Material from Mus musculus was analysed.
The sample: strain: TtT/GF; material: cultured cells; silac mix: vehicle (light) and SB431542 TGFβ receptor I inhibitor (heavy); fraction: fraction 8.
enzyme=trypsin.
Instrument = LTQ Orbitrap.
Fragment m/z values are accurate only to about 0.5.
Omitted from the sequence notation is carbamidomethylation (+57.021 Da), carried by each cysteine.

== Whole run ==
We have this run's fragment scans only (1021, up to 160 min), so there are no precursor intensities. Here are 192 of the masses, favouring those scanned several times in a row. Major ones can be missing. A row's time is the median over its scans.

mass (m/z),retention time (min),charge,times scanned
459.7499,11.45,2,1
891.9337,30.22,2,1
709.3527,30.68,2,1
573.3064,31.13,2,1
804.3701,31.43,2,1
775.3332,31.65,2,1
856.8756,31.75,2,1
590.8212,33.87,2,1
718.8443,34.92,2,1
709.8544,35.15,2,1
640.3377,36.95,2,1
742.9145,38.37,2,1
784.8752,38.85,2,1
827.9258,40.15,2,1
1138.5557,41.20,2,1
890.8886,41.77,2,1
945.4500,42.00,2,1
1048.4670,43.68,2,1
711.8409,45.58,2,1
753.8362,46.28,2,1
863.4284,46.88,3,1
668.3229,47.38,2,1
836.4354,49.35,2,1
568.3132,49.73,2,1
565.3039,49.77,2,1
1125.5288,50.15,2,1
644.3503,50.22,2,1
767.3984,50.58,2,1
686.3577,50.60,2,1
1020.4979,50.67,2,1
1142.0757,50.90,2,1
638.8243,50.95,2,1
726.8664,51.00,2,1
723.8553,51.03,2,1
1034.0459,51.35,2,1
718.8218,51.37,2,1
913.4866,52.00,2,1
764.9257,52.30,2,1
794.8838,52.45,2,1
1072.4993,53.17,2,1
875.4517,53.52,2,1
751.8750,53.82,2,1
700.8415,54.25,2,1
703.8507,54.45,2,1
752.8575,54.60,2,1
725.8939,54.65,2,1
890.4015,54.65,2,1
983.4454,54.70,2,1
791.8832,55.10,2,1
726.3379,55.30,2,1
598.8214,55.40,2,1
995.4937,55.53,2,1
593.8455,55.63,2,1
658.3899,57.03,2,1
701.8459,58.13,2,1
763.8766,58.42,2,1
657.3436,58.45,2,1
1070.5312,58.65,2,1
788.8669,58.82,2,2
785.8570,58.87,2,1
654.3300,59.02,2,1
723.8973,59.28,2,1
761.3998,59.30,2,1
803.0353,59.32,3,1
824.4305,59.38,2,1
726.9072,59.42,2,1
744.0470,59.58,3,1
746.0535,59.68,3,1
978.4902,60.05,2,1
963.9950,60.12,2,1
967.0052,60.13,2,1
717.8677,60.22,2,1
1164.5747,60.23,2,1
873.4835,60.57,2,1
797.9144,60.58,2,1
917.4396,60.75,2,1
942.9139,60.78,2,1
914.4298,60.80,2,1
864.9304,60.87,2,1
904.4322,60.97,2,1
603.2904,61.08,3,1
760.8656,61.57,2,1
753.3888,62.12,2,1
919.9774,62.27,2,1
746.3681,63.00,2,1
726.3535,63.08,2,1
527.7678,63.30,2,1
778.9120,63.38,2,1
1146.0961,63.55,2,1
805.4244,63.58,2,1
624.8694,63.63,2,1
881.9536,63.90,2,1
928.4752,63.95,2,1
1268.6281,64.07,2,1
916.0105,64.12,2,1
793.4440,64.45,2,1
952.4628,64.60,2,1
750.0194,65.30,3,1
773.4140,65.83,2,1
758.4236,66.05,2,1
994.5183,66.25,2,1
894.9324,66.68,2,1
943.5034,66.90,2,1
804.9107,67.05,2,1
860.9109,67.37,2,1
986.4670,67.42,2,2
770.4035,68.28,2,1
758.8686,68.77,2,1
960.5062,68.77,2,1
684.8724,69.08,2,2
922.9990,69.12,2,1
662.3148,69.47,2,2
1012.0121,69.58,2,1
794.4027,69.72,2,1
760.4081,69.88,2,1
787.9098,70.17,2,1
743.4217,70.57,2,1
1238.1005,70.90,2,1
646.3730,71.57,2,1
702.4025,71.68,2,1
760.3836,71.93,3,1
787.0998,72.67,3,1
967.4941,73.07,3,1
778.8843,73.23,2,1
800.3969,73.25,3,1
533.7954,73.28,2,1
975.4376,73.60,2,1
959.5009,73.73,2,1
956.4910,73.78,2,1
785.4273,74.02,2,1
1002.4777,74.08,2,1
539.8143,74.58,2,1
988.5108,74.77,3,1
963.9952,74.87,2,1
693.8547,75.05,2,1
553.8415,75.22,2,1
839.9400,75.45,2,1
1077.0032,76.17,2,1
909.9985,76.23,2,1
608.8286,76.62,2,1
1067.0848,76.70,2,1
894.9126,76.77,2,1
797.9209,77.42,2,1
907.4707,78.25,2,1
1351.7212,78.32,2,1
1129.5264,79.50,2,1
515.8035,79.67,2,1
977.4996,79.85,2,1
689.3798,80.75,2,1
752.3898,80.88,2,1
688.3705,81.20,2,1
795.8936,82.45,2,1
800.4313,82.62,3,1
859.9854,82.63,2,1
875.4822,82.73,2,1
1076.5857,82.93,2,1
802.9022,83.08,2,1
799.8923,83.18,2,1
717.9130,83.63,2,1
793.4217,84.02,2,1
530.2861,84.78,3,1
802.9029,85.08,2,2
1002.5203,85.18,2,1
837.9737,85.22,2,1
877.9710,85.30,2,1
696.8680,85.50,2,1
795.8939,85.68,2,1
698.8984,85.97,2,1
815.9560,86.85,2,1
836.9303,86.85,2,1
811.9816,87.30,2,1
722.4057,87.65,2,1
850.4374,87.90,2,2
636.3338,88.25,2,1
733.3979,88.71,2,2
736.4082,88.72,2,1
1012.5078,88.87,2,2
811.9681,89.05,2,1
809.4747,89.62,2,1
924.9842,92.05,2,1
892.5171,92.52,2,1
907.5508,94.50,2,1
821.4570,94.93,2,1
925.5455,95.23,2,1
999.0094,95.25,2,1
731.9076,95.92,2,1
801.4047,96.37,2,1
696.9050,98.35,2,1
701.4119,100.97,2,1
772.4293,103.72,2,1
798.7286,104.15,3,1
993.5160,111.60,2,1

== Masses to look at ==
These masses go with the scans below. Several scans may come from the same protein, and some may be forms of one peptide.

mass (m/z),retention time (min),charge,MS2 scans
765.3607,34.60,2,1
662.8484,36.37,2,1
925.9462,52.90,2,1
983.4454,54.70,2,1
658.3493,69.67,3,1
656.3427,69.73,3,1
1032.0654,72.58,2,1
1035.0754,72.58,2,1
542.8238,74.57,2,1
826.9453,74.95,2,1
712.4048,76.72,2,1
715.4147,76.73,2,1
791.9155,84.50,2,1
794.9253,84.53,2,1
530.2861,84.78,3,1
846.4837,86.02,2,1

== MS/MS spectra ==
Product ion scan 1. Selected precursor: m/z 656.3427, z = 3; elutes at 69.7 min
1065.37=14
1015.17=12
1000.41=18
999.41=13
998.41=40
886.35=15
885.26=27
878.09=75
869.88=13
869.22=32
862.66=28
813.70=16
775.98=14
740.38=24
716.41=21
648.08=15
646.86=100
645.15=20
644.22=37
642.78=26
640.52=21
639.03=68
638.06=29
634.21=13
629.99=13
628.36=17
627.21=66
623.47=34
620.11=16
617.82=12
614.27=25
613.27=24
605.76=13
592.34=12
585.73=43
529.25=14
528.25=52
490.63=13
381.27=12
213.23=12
Matched peaks: y3 +HPK (381.27); y4 +F (528.25); y5 +V (627.21); y6 +L (740.38); y12^2 (716.41); y14^2 +GH (813.70); y15^2 +E (878.09); y15^3 (585.73); b2 +VL (213.23); b8 (885.26); b9 +I (998.41); b11^2 +ND (614.27); b15^2 (862.66); y13-H2O^2 (775.98); y16^3 or b6 (623.47); y4 isotope (529.25); y5 isotope (628.36); b8 isotope (886.35); b9 isotope (999.41)
Ranking: {"VLEGHSDFINDLVFHPK": "99%"}
From: Nucleoporin Nup37 (Nup37, Q9CWU9)

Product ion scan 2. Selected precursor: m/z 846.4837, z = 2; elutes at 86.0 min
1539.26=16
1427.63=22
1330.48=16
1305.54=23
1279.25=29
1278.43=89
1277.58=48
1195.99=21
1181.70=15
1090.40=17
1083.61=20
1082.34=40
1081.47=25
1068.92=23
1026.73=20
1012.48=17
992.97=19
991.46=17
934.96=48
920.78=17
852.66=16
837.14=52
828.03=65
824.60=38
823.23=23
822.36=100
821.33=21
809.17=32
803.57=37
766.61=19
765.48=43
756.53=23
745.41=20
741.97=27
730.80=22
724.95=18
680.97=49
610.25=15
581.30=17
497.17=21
Matched peaks: y7 (822.36); y9 +FL (1082.34); y10 +V (1181.70); y11 +P (1278.43); b6 (610.25); prec-H2O^2 (837.14); y7 isotope (823.23); y11 isotope (1279.25)
Ranking: {"LGDQPVFLPTQMLVK(+6.02)": "50%"}
From: Tyrosine-protein kinase receptor UFO (Axl, Q00993), if the peptide is right

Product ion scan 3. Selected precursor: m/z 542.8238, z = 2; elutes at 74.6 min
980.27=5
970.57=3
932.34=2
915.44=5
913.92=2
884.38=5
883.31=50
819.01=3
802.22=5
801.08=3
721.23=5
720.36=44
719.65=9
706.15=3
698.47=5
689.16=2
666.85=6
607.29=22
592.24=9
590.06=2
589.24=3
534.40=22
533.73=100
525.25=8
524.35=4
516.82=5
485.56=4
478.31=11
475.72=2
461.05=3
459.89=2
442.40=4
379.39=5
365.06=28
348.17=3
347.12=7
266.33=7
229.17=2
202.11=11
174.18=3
Matched peaks: y2 +LK(+6.02) (266.33); y3 +L (379.39); y6 +LEV (720.36); y7 +Y (883.31); y7^2 (442.40); y8 +S (970.57); b2 +NS (202.11); b3 +Y (365.06); b6 +LEV (706.15); b8 +LL (932.34); b3-H2O (347.12); b4-NH3 (461.05); b6-NH3 (689.16); b8-NH3 (915.44); a2 (174.18); y4 or b4 (478.31); b5 or y5 (607.29); prec-H2O^2 (533.73); y6 isotope (721.23); y7 isotope (884.38)
Ranking: {"NSYLEVLLK(+6.02)": "99%"}
From: Protein disulfide-isomerase A6 (Pdia6, Q922R8)

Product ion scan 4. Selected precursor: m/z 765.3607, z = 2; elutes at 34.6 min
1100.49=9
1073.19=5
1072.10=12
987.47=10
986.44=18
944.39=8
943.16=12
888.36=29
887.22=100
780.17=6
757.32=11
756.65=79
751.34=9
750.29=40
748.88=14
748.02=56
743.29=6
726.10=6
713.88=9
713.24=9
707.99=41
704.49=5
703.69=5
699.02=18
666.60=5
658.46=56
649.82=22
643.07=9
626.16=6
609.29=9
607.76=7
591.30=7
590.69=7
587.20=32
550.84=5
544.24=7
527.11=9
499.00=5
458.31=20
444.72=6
Matched peaks: y3 +NYR(+6.02) (458.31); y4 +E (587.20); y5 +Y (750.29); y6 +H (887.22); y7 +V (986.44); y8 +N (1100.49); y8^2 (550.84); y9^2 +N (607.76); y10^2 +T (658.46); y11^2 +V (707.99); b5 (544.24); b6 +V (643.07); b7 +H (780.17); b8 +Y (943.16); b5-NH3 (527.11); b6-NH3 (626.16); prec-H2O^2 (756.65); y5 isotope (751.34); y6 isotope (888.36); y7 isotope (987.47)
Ranking: {"DVTNNVHYENYR(+6.02)": "99%"}
From: Septin-7 (Septin7, O55131)

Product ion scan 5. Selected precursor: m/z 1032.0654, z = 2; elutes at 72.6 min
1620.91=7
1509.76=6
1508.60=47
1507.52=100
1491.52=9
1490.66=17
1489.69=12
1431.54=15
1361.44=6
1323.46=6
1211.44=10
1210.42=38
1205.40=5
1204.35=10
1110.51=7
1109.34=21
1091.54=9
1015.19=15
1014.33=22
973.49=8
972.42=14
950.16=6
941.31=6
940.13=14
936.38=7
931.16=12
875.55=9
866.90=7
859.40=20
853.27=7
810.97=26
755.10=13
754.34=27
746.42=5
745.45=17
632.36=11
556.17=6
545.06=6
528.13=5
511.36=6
Matched peaks: y5 (545.06); y6 +S (632.36); y8 +NL (859.40); y9 +L (972.42); y10 +H (1109.34); y11 +T (1210.42); y12 +L (1323.46); y14 +PS (1507.52); y14^2 (754.34); y15 +L (1620.91); y15^2 (810.97); y16^2 +E (875.55); y17^2 +E (940.13); b5 (556.17); b8 +PSL (853.27); b10 +TH (1091.54); b11 +L (1204.35); b13 +NL (1431.54); y14-H2O (1489.69); b9-H2O (936.38); y7 or y14-H2O^2 (745.45); y14-NH3 or a14 (1490.66); y9 isotope (973.49); y10 isotope (1110.51); b11 isotope (1205.40); y11 isotope (1211.44); y14 isotope (1508.60)
Ranking: {"LAEELPSLTHLNLSGNNLK": "99%"}
From: Acidic leucine-rich nuclear phosphoprotein 32 family member B (Anp32b, Q9EST5)

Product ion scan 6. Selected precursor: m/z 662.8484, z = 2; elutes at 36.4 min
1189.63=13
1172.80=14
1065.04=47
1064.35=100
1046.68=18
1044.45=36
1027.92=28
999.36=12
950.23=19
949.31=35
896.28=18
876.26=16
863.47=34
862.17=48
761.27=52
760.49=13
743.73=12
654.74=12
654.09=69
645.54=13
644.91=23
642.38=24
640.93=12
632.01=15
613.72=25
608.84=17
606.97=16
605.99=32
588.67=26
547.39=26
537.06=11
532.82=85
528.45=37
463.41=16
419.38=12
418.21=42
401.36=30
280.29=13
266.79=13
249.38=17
Matched peaks: y3 +HQK(+6.02) (418.21); y4 +E (547.39); y6 +TL (761.27); y7 +T (862.17); y8 +S (949.31); y9 +D (1064.35); y9^2 (532.82); y10^2 +F (605.99); b9 (1044.45); prec-H2O^2 (654.09); y3 isotope (419.38); y8 isotope (950.23)
Ranking: {"LFDSTTLEHQK(+6.02)": "99%"}
From: Eukaryotic translation initiation factor 3 subunit I (Eif3i, Q9QZD9)

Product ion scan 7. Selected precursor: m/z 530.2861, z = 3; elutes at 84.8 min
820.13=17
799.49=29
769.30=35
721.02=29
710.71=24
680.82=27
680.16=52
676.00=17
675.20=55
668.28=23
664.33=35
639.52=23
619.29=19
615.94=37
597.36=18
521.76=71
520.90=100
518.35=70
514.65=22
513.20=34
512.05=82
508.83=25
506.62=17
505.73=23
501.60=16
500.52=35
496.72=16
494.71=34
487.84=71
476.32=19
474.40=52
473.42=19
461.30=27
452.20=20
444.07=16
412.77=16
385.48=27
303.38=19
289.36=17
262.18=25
Matched peaks: y5 (597.36); y6 +A (668.28); y7 +T (769.30); y7^2 (385.48); y12^2 (664.33); b2 +NF (262.18); b6 (721.02); b7 +V (820.13); b8^2 +T (461.30); b9^2 +A (496.72); b12^2 +MLL (675.20); b8-H2O^2 (452.20); b9-H2O^2 (487.84)
Ranking: {"NFTTEQVTAMLLSK(+6.02)": "80%"}
From: Heat shock 70 kDa protein 4 (Hspa4, Q61316), if the peptide is right

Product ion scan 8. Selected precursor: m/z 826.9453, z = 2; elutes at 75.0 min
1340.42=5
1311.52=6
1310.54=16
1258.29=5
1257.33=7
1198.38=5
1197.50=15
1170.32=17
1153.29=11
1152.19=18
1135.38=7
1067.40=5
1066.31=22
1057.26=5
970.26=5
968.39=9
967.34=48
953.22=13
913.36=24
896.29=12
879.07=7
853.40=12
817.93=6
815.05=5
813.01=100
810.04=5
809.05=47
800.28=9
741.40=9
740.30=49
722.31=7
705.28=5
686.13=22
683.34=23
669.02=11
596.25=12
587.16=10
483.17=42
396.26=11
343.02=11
Matched peaks: y4 (396.26); y5 +S (483.17); y6 +L (596.25); y7 +S (683.34); y8 +G (740.30); y9 +I (853.40); y10 +N (967.34); y12 +MV (1197.50); y13 +L (1310.54); y14^2 +V (705.28); b3 +NEV (343.02); b5 +LM (587.16); b6 +V (686.13); b7 +N (800.28); b8 +I (913.36); b9 +G (970.26); y8-H2O (722.31); b8-NH3 (896.29); prec-H2O^2 (817.93); y8 isotope (741.40); y10 isotope (968.39); y12 isotope (1198.38); y13 isotope (1311.52)
Ranking: {"NEVLMVNIGSLSTGGR(+6.02)": "99%"}
From: Eukaryotic translation initiation factor 2 subunit 3, X-linked (Eif2s3x, Q9Z0N1) (or a close relative)

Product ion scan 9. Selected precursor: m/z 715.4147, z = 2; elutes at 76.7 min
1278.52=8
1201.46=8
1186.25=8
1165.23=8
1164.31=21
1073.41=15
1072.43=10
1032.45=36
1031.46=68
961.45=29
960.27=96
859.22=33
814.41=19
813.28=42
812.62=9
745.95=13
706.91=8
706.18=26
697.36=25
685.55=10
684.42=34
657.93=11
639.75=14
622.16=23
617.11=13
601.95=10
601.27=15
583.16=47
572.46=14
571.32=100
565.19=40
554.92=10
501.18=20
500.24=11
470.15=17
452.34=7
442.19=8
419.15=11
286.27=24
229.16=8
Matched peaks: y5 (571.32); y6 +I (684.42); y7 +E (813.28); y8 +F (960.27); y9 +A (1031.46); y11 +GL (1201.46); y11^2 (601.27); y12^2 +L (657.93); b2 +DL (229.16); b5 +GLA (470.15); b6 +F (617.11); b7 +E (745.95); b8 +I (859.22); b11 +PAH (1164.31); b11^2 (583.16); b5-H2O (452.34); a5 (442.19); prec-H2O^2 (706.18); y5 isotope (572.46); y6 isotope (685.55); y7 isotope (814.41); y8 isotope (961.45); y9 isotope (1032.45); b11 isotope (1165.23)
Ranking: {"DLGLAFEIPAHIK(+6.02)": "99%"}
From: ATP-dependent RNA helicase DDX1 (Ddx1, Q91VR5)

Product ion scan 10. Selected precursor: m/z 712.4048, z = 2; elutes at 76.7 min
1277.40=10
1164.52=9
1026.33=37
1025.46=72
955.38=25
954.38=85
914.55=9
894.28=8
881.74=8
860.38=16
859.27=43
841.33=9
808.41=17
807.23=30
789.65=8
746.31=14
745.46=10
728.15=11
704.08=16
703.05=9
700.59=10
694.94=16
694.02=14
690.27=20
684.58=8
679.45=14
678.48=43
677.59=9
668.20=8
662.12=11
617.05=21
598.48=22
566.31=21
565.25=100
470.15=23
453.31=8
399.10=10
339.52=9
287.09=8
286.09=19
Compared with scan 9, the neutral mass is about 6.02 Da lighter. Shared peaks include that scan's b5, b6, b7, b8 and b11. Shifted by that mass: that scan's y5 to 565.25, y6 to 678.48, y7 to 807.23, y8 to 954.38, y9 to 1025.46.
Matched peaks: y5 (565.25); y6 +I (678.48); y6^2 (339.52); y7 +E (807.23); y8 +F (954.38); y9 +A (1025.46); y11^2 +GL (598.48); b3 +DLG (286.09); b4 +L (399.10); b5 +A (470.15); b6 +F (617.05); b7 +E (746.31); b8 +I (859.27); b11 +PAH (1164.52); b12 +I (1277.40); b5-NH3 (453.31); b7-H2O (728.15); b8-H2O (841.33); prec-H2O^2 (703.05); y5 isotope (566.31); y6 isotope (679.45); y7 isotope (808.41); b8 isotope (860.38); y8 isotope (955.38); y9 isotope (1026.33)
Ranking: {"DLGLAFEIPAHIK": "99%"}
From: ATP-dependent RNA helicase DDX1 (Ddx1, Q91VR5)

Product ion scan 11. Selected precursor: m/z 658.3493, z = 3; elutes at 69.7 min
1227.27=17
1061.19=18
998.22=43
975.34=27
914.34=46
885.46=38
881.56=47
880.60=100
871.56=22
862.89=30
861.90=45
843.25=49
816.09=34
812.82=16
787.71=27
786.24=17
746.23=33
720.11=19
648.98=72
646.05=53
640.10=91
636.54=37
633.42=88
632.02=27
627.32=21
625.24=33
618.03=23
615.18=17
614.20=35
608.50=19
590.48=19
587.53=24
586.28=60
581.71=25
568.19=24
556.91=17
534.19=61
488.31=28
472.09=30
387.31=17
Against scan 1, the neutral mass is about 6.02 Da heavier. Shared peaks include scan 1's b8, b9 and b11^2. Shifted by that mass: scan 1's y3 to 387.31, y4 to 534.19, y5 to 633.42, y6 to 746.23.
Matched peaks: y3 +HPK(+6.02) (387.31); y4 +F (534.19); y5 +V (633.42); y6 +L (746.23); y8 +ND (975.34); y8^2 (488.31); y10^2 +FI (618.03); y13^2 +HSD (787.71); y14^2 +G (816.09); y15^2 +E (880.60); y16^3 +L (625.24); b8 (885.46); b9 +I (998.22); b10^2 +N (556.91); b11 +D (1227.27); b11^2 (614.20); b13^2 or b7-H2O (720.11)
Ranking: {"VLEGHSDFINDLVFHPK(+6.02)": "99%"}
From: Nucleoporin Nup37 (Nup37, Q9CWU9)

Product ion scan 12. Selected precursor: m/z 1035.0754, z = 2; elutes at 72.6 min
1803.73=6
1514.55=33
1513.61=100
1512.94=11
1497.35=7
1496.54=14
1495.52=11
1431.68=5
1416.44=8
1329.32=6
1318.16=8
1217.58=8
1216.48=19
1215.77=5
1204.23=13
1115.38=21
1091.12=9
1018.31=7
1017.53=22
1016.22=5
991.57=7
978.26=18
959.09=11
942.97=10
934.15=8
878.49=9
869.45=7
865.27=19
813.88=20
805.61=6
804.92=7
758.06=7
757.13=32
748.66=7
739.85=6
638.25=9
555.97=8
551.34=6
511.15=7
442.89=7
Compared with scan 5, this peptide measures about 6.02 Da heavier. Recurring here: that scan's b5, b10, b11 and b13. Shifted by that mass: scan 5's y6 to 638.25, y8 to 865.27, y9 to 978.26, y10 to 1115.38, y11 to 1216.48.
Matched peaks: y6 (638.25); y8 +NL (865.27); y9 +L (978.26); y10 +H (1115.38); y11 +T (1216.48); y12 +L (1329.32); y13 +S (1416.44); y14 +P (1513.61); y14^2 (757.13); y15^2 +L (813.88); y16^2 +E (878.49); y17^2 +E (942.97); b4 (442.89); b5 +L (555.97); b10 (1091.12); b11 +L (1204.23); b13 +NL (1431.68); b17 (1803.73); b18^2 +L (959.09); y14-H2O (1495.52); y14-NH3 (1496.54); y15-H2O^2 (804.92); y11 isotope (1217.58); y14-NH3 isotope (1497.35); y14 isotope (1514.55)
Ranking: {"LAEELPSLTHLNLSGNNLK(+6.02)": "99%"}
From: Acidic leucine-rich nuclear phosphoprotein 32 family member B (Anp32b, Q9EST5)

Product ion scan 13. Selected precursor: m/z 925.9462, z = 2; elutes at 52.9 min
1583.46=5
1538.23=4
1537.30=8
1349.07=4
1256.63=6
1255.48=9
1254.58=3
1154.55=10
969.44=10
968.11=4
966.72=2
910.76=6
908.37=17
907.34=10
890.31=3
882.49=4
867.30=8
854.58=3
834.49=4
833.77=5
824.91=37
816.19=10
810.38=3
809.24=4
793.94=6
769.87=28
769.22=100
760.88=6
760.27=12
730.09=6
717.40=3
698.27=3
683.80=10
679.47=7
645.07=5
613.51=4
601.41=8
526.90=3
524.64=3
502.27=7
Matched peaks: y4 (502.27); y5 +V (601.41); y6 +E (730.09); y7 +H (867.30); y9 +WT (1154.55); y10 +T (1255.48); y13 +PGQ (1537.30); y13^2 (769.22); y14^2 +E (833.77); y15^2 +P (882.49); b14 (1583.46); y13-H2O^2 (760.27); y14-H2O^2 (824.91); y11-H2O^2 or y11-NH3^2 (683.80); y10 isotope (1256.63); y13 isotope (1538.23)
Ranking: {"SPEPGQTWTHEVFSSR(+6.02)": "99%"}
From: AHNAK nucleoprotein (Ahnak, E9Q616)

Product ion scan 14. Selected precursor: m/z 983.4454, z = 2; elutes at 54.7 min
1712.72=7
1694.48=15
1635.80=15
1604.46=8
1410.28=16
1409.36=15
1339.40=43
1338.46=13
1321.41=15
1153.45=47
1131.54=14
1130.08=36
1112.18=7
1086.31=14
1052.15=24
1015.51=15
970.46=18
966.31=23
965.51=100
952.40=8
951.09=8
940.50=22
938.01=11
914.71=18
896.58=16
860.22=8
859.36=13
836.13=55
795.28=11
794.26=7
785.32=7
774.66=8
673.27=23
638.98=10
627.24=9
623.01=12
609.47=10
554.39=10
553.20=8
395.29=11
Matched peaks: y6 (673.27); y7 +Y (836.13); y8 +D (951.09); y9 +T (1052.15); y10 +T (1153.45); y11 +W (1339.40); y12 +A (1410.28); y13^2 +H (774.66); y14 +G (1604.46); y15^2 +I (859.36); b6 (627.24); b9 +WTT (1015.51); b10 +D (1130.08); b15 (1712.72); y11-H2O (1321.41); b7-H2O (795.28); b10-H2O (1112.18); b15-H2O (1694.48); a7 (785.32)
Ranking: {"FTIGHAWTTDYGCSDTK(+6.02)": "99%"}
From: Prolyl endopeptidase (Prep, Q9QUR6)

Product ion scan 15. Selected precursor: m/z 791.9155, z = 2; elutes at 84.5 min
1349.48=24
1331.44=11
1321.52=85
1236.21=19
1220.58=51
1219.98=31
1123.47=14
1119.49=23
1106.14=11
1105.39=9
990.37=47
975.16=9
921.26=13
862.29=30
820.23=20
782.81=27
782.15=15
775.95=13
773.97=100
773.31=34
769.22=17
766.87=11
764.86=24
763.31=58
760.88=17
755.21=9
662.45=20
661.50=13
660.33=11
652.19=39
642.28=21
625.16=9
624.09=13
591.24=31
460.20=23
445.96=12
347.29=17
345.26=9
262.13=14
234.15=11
Matched peaks: y3 +LSK (347.29); y4 +L (460.20); y5 +M (591.24); y6 +A (662.45); y7 +T (763.31); y8 +V (862.29); y9 +Q (990.37); y10 +E (1119.49); y11 +T (1220.58); y12 +T (1321.52); y12^2 (661.50); b2 +NF (262.13); b7 (820.23); b8 +T (921.26); b10 +AM (1123.47); b12 +LL (1349.48); b4-H2O (445.96); b10-H2O (1105.39); b12-H2O (1331.44); y2 or a2 (234.15); prec-H2O^2 (782.81)
Ranking: {"NFTTEQVTAMLLSK": "99%"}
From: Heat shock 70 kDa protein 4 (Hspa4, Q61316)

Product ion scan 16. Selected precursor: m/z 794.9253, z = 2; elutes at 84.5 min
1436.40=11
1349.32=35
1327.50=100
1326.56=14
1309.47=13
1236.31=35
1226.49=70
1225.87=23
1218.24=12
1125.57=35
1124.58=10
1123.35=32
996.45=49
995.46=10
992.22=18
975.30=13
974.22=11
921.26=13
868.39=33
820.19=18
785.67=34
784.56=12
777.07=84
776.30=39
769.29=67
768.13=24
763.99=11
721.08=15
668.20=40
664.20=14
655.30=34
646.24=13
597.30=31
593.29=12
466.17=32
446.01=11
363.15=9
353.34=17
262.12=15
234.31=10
Relative to scan 15, this peptide measures about 6.02 Da heavier. Recurring here: that scan's b2, b7, b8, b10 and b12. Moved by the same mass: scan 15's y3 to 353.34, y4 to 466.17, y5 to 597.30, y6 to 668.20, y7 to 769.29.
Matched peaks: y3 +LSK(+6.02) (353.34); y4 +L (466.17); y5 +M (597.30); y6 +A (668.20); y7 +T (769.29); y8 +V (868.39); y9 +Q (996.45); y10 +E (1125.57); y11 +T (1226.49); y12 +T (1327.50); y12^2 (664.20); b2 +NF (262.12); b3 +T (363.15); b5 +TE (593.29); b6 +Q (721.08); b7 +V (820.19); b8 +T (921.26); b9 +A (992.22); b10 +M (1123.35); b11 +L (1236.31); b12 +L (1349.32); b13 +S (1436.40); y12-H2O (1309.47); b4-H2O (446.01); b9-H2O (974.22); b9-NH3 (975.30); b11-H2O (1218.24); prec-H2O^2 (785.67)
Ranking: {"NFTTEQVTAMLLSK(+6.02)": "99%"}
From: Heat shock 70 kDa protein 4 (Hspa4, Q61316)

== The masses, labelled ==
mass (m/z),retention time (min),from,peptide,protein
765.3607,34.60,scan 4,DVTNNVHYENYR(+6.02),Septin7
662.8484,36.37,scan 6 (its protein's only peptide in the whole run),LFDSTTLEHQK(+6.02),Eif3i (rests on one peptide)
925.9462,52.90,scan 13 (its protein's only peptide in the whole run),SPEPGQTWTHEVFSSR(+6.02),Ahnak (rests on one peptide)
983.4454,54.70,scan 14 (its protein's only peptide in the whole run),FTIGHAWTTDYGCSDTK(+6.02),Prep (rests on one peptide)
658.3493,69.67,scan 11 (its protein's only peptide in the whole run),VLEGHSDFINDLVFHPK(+6.02),Nup37 (rests on one peptide)
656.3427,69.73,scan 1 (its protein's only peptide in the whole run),VLEGHSDFINDLVFHPK,Nup37 (rests on one peptide)
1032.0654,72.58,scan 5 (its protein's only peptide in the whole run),LAEELPSLTHLNLSGNNLK,Anp32b (rests on one peptide)
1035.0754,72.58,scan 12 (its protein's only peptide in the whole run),LAEELPSLTHLNLSGNNLK(+6.02),Anp32b (rests on one peptide)
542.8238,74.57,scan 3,NSYLEVLLK(+6.02),Pdia6
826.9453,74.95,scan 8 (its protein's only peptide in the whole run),NEVLMVNIGSLSTGGR(+6.02),Eif2s3x (or a close relative) (rests on one peptide)
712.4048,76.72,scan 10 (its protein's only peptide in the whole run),DLGLAFEIPAHIK,Ddx1 (rests on one peptide)
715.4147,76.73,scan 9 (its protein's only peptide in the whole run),DLGLAFEIPAHIK(+6.02),Ddx1 (rests on one peptide)
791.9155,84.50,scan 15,NFTTEQVTAMLLSK,Hspa4
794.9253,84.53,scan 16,NFTTEQVTAMLLSK(+6.02),Hspa4
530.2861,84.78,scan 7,NFTTEQVTAMLLSK(+6.02) (uncertain),"Hspa4, if the peptide is right"
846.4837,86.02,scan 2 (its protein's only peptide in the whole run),LGDQPVFLPTQMLVK(+6.02) (uncertain),"Axl, if the peptide is right (rests on one peptide)"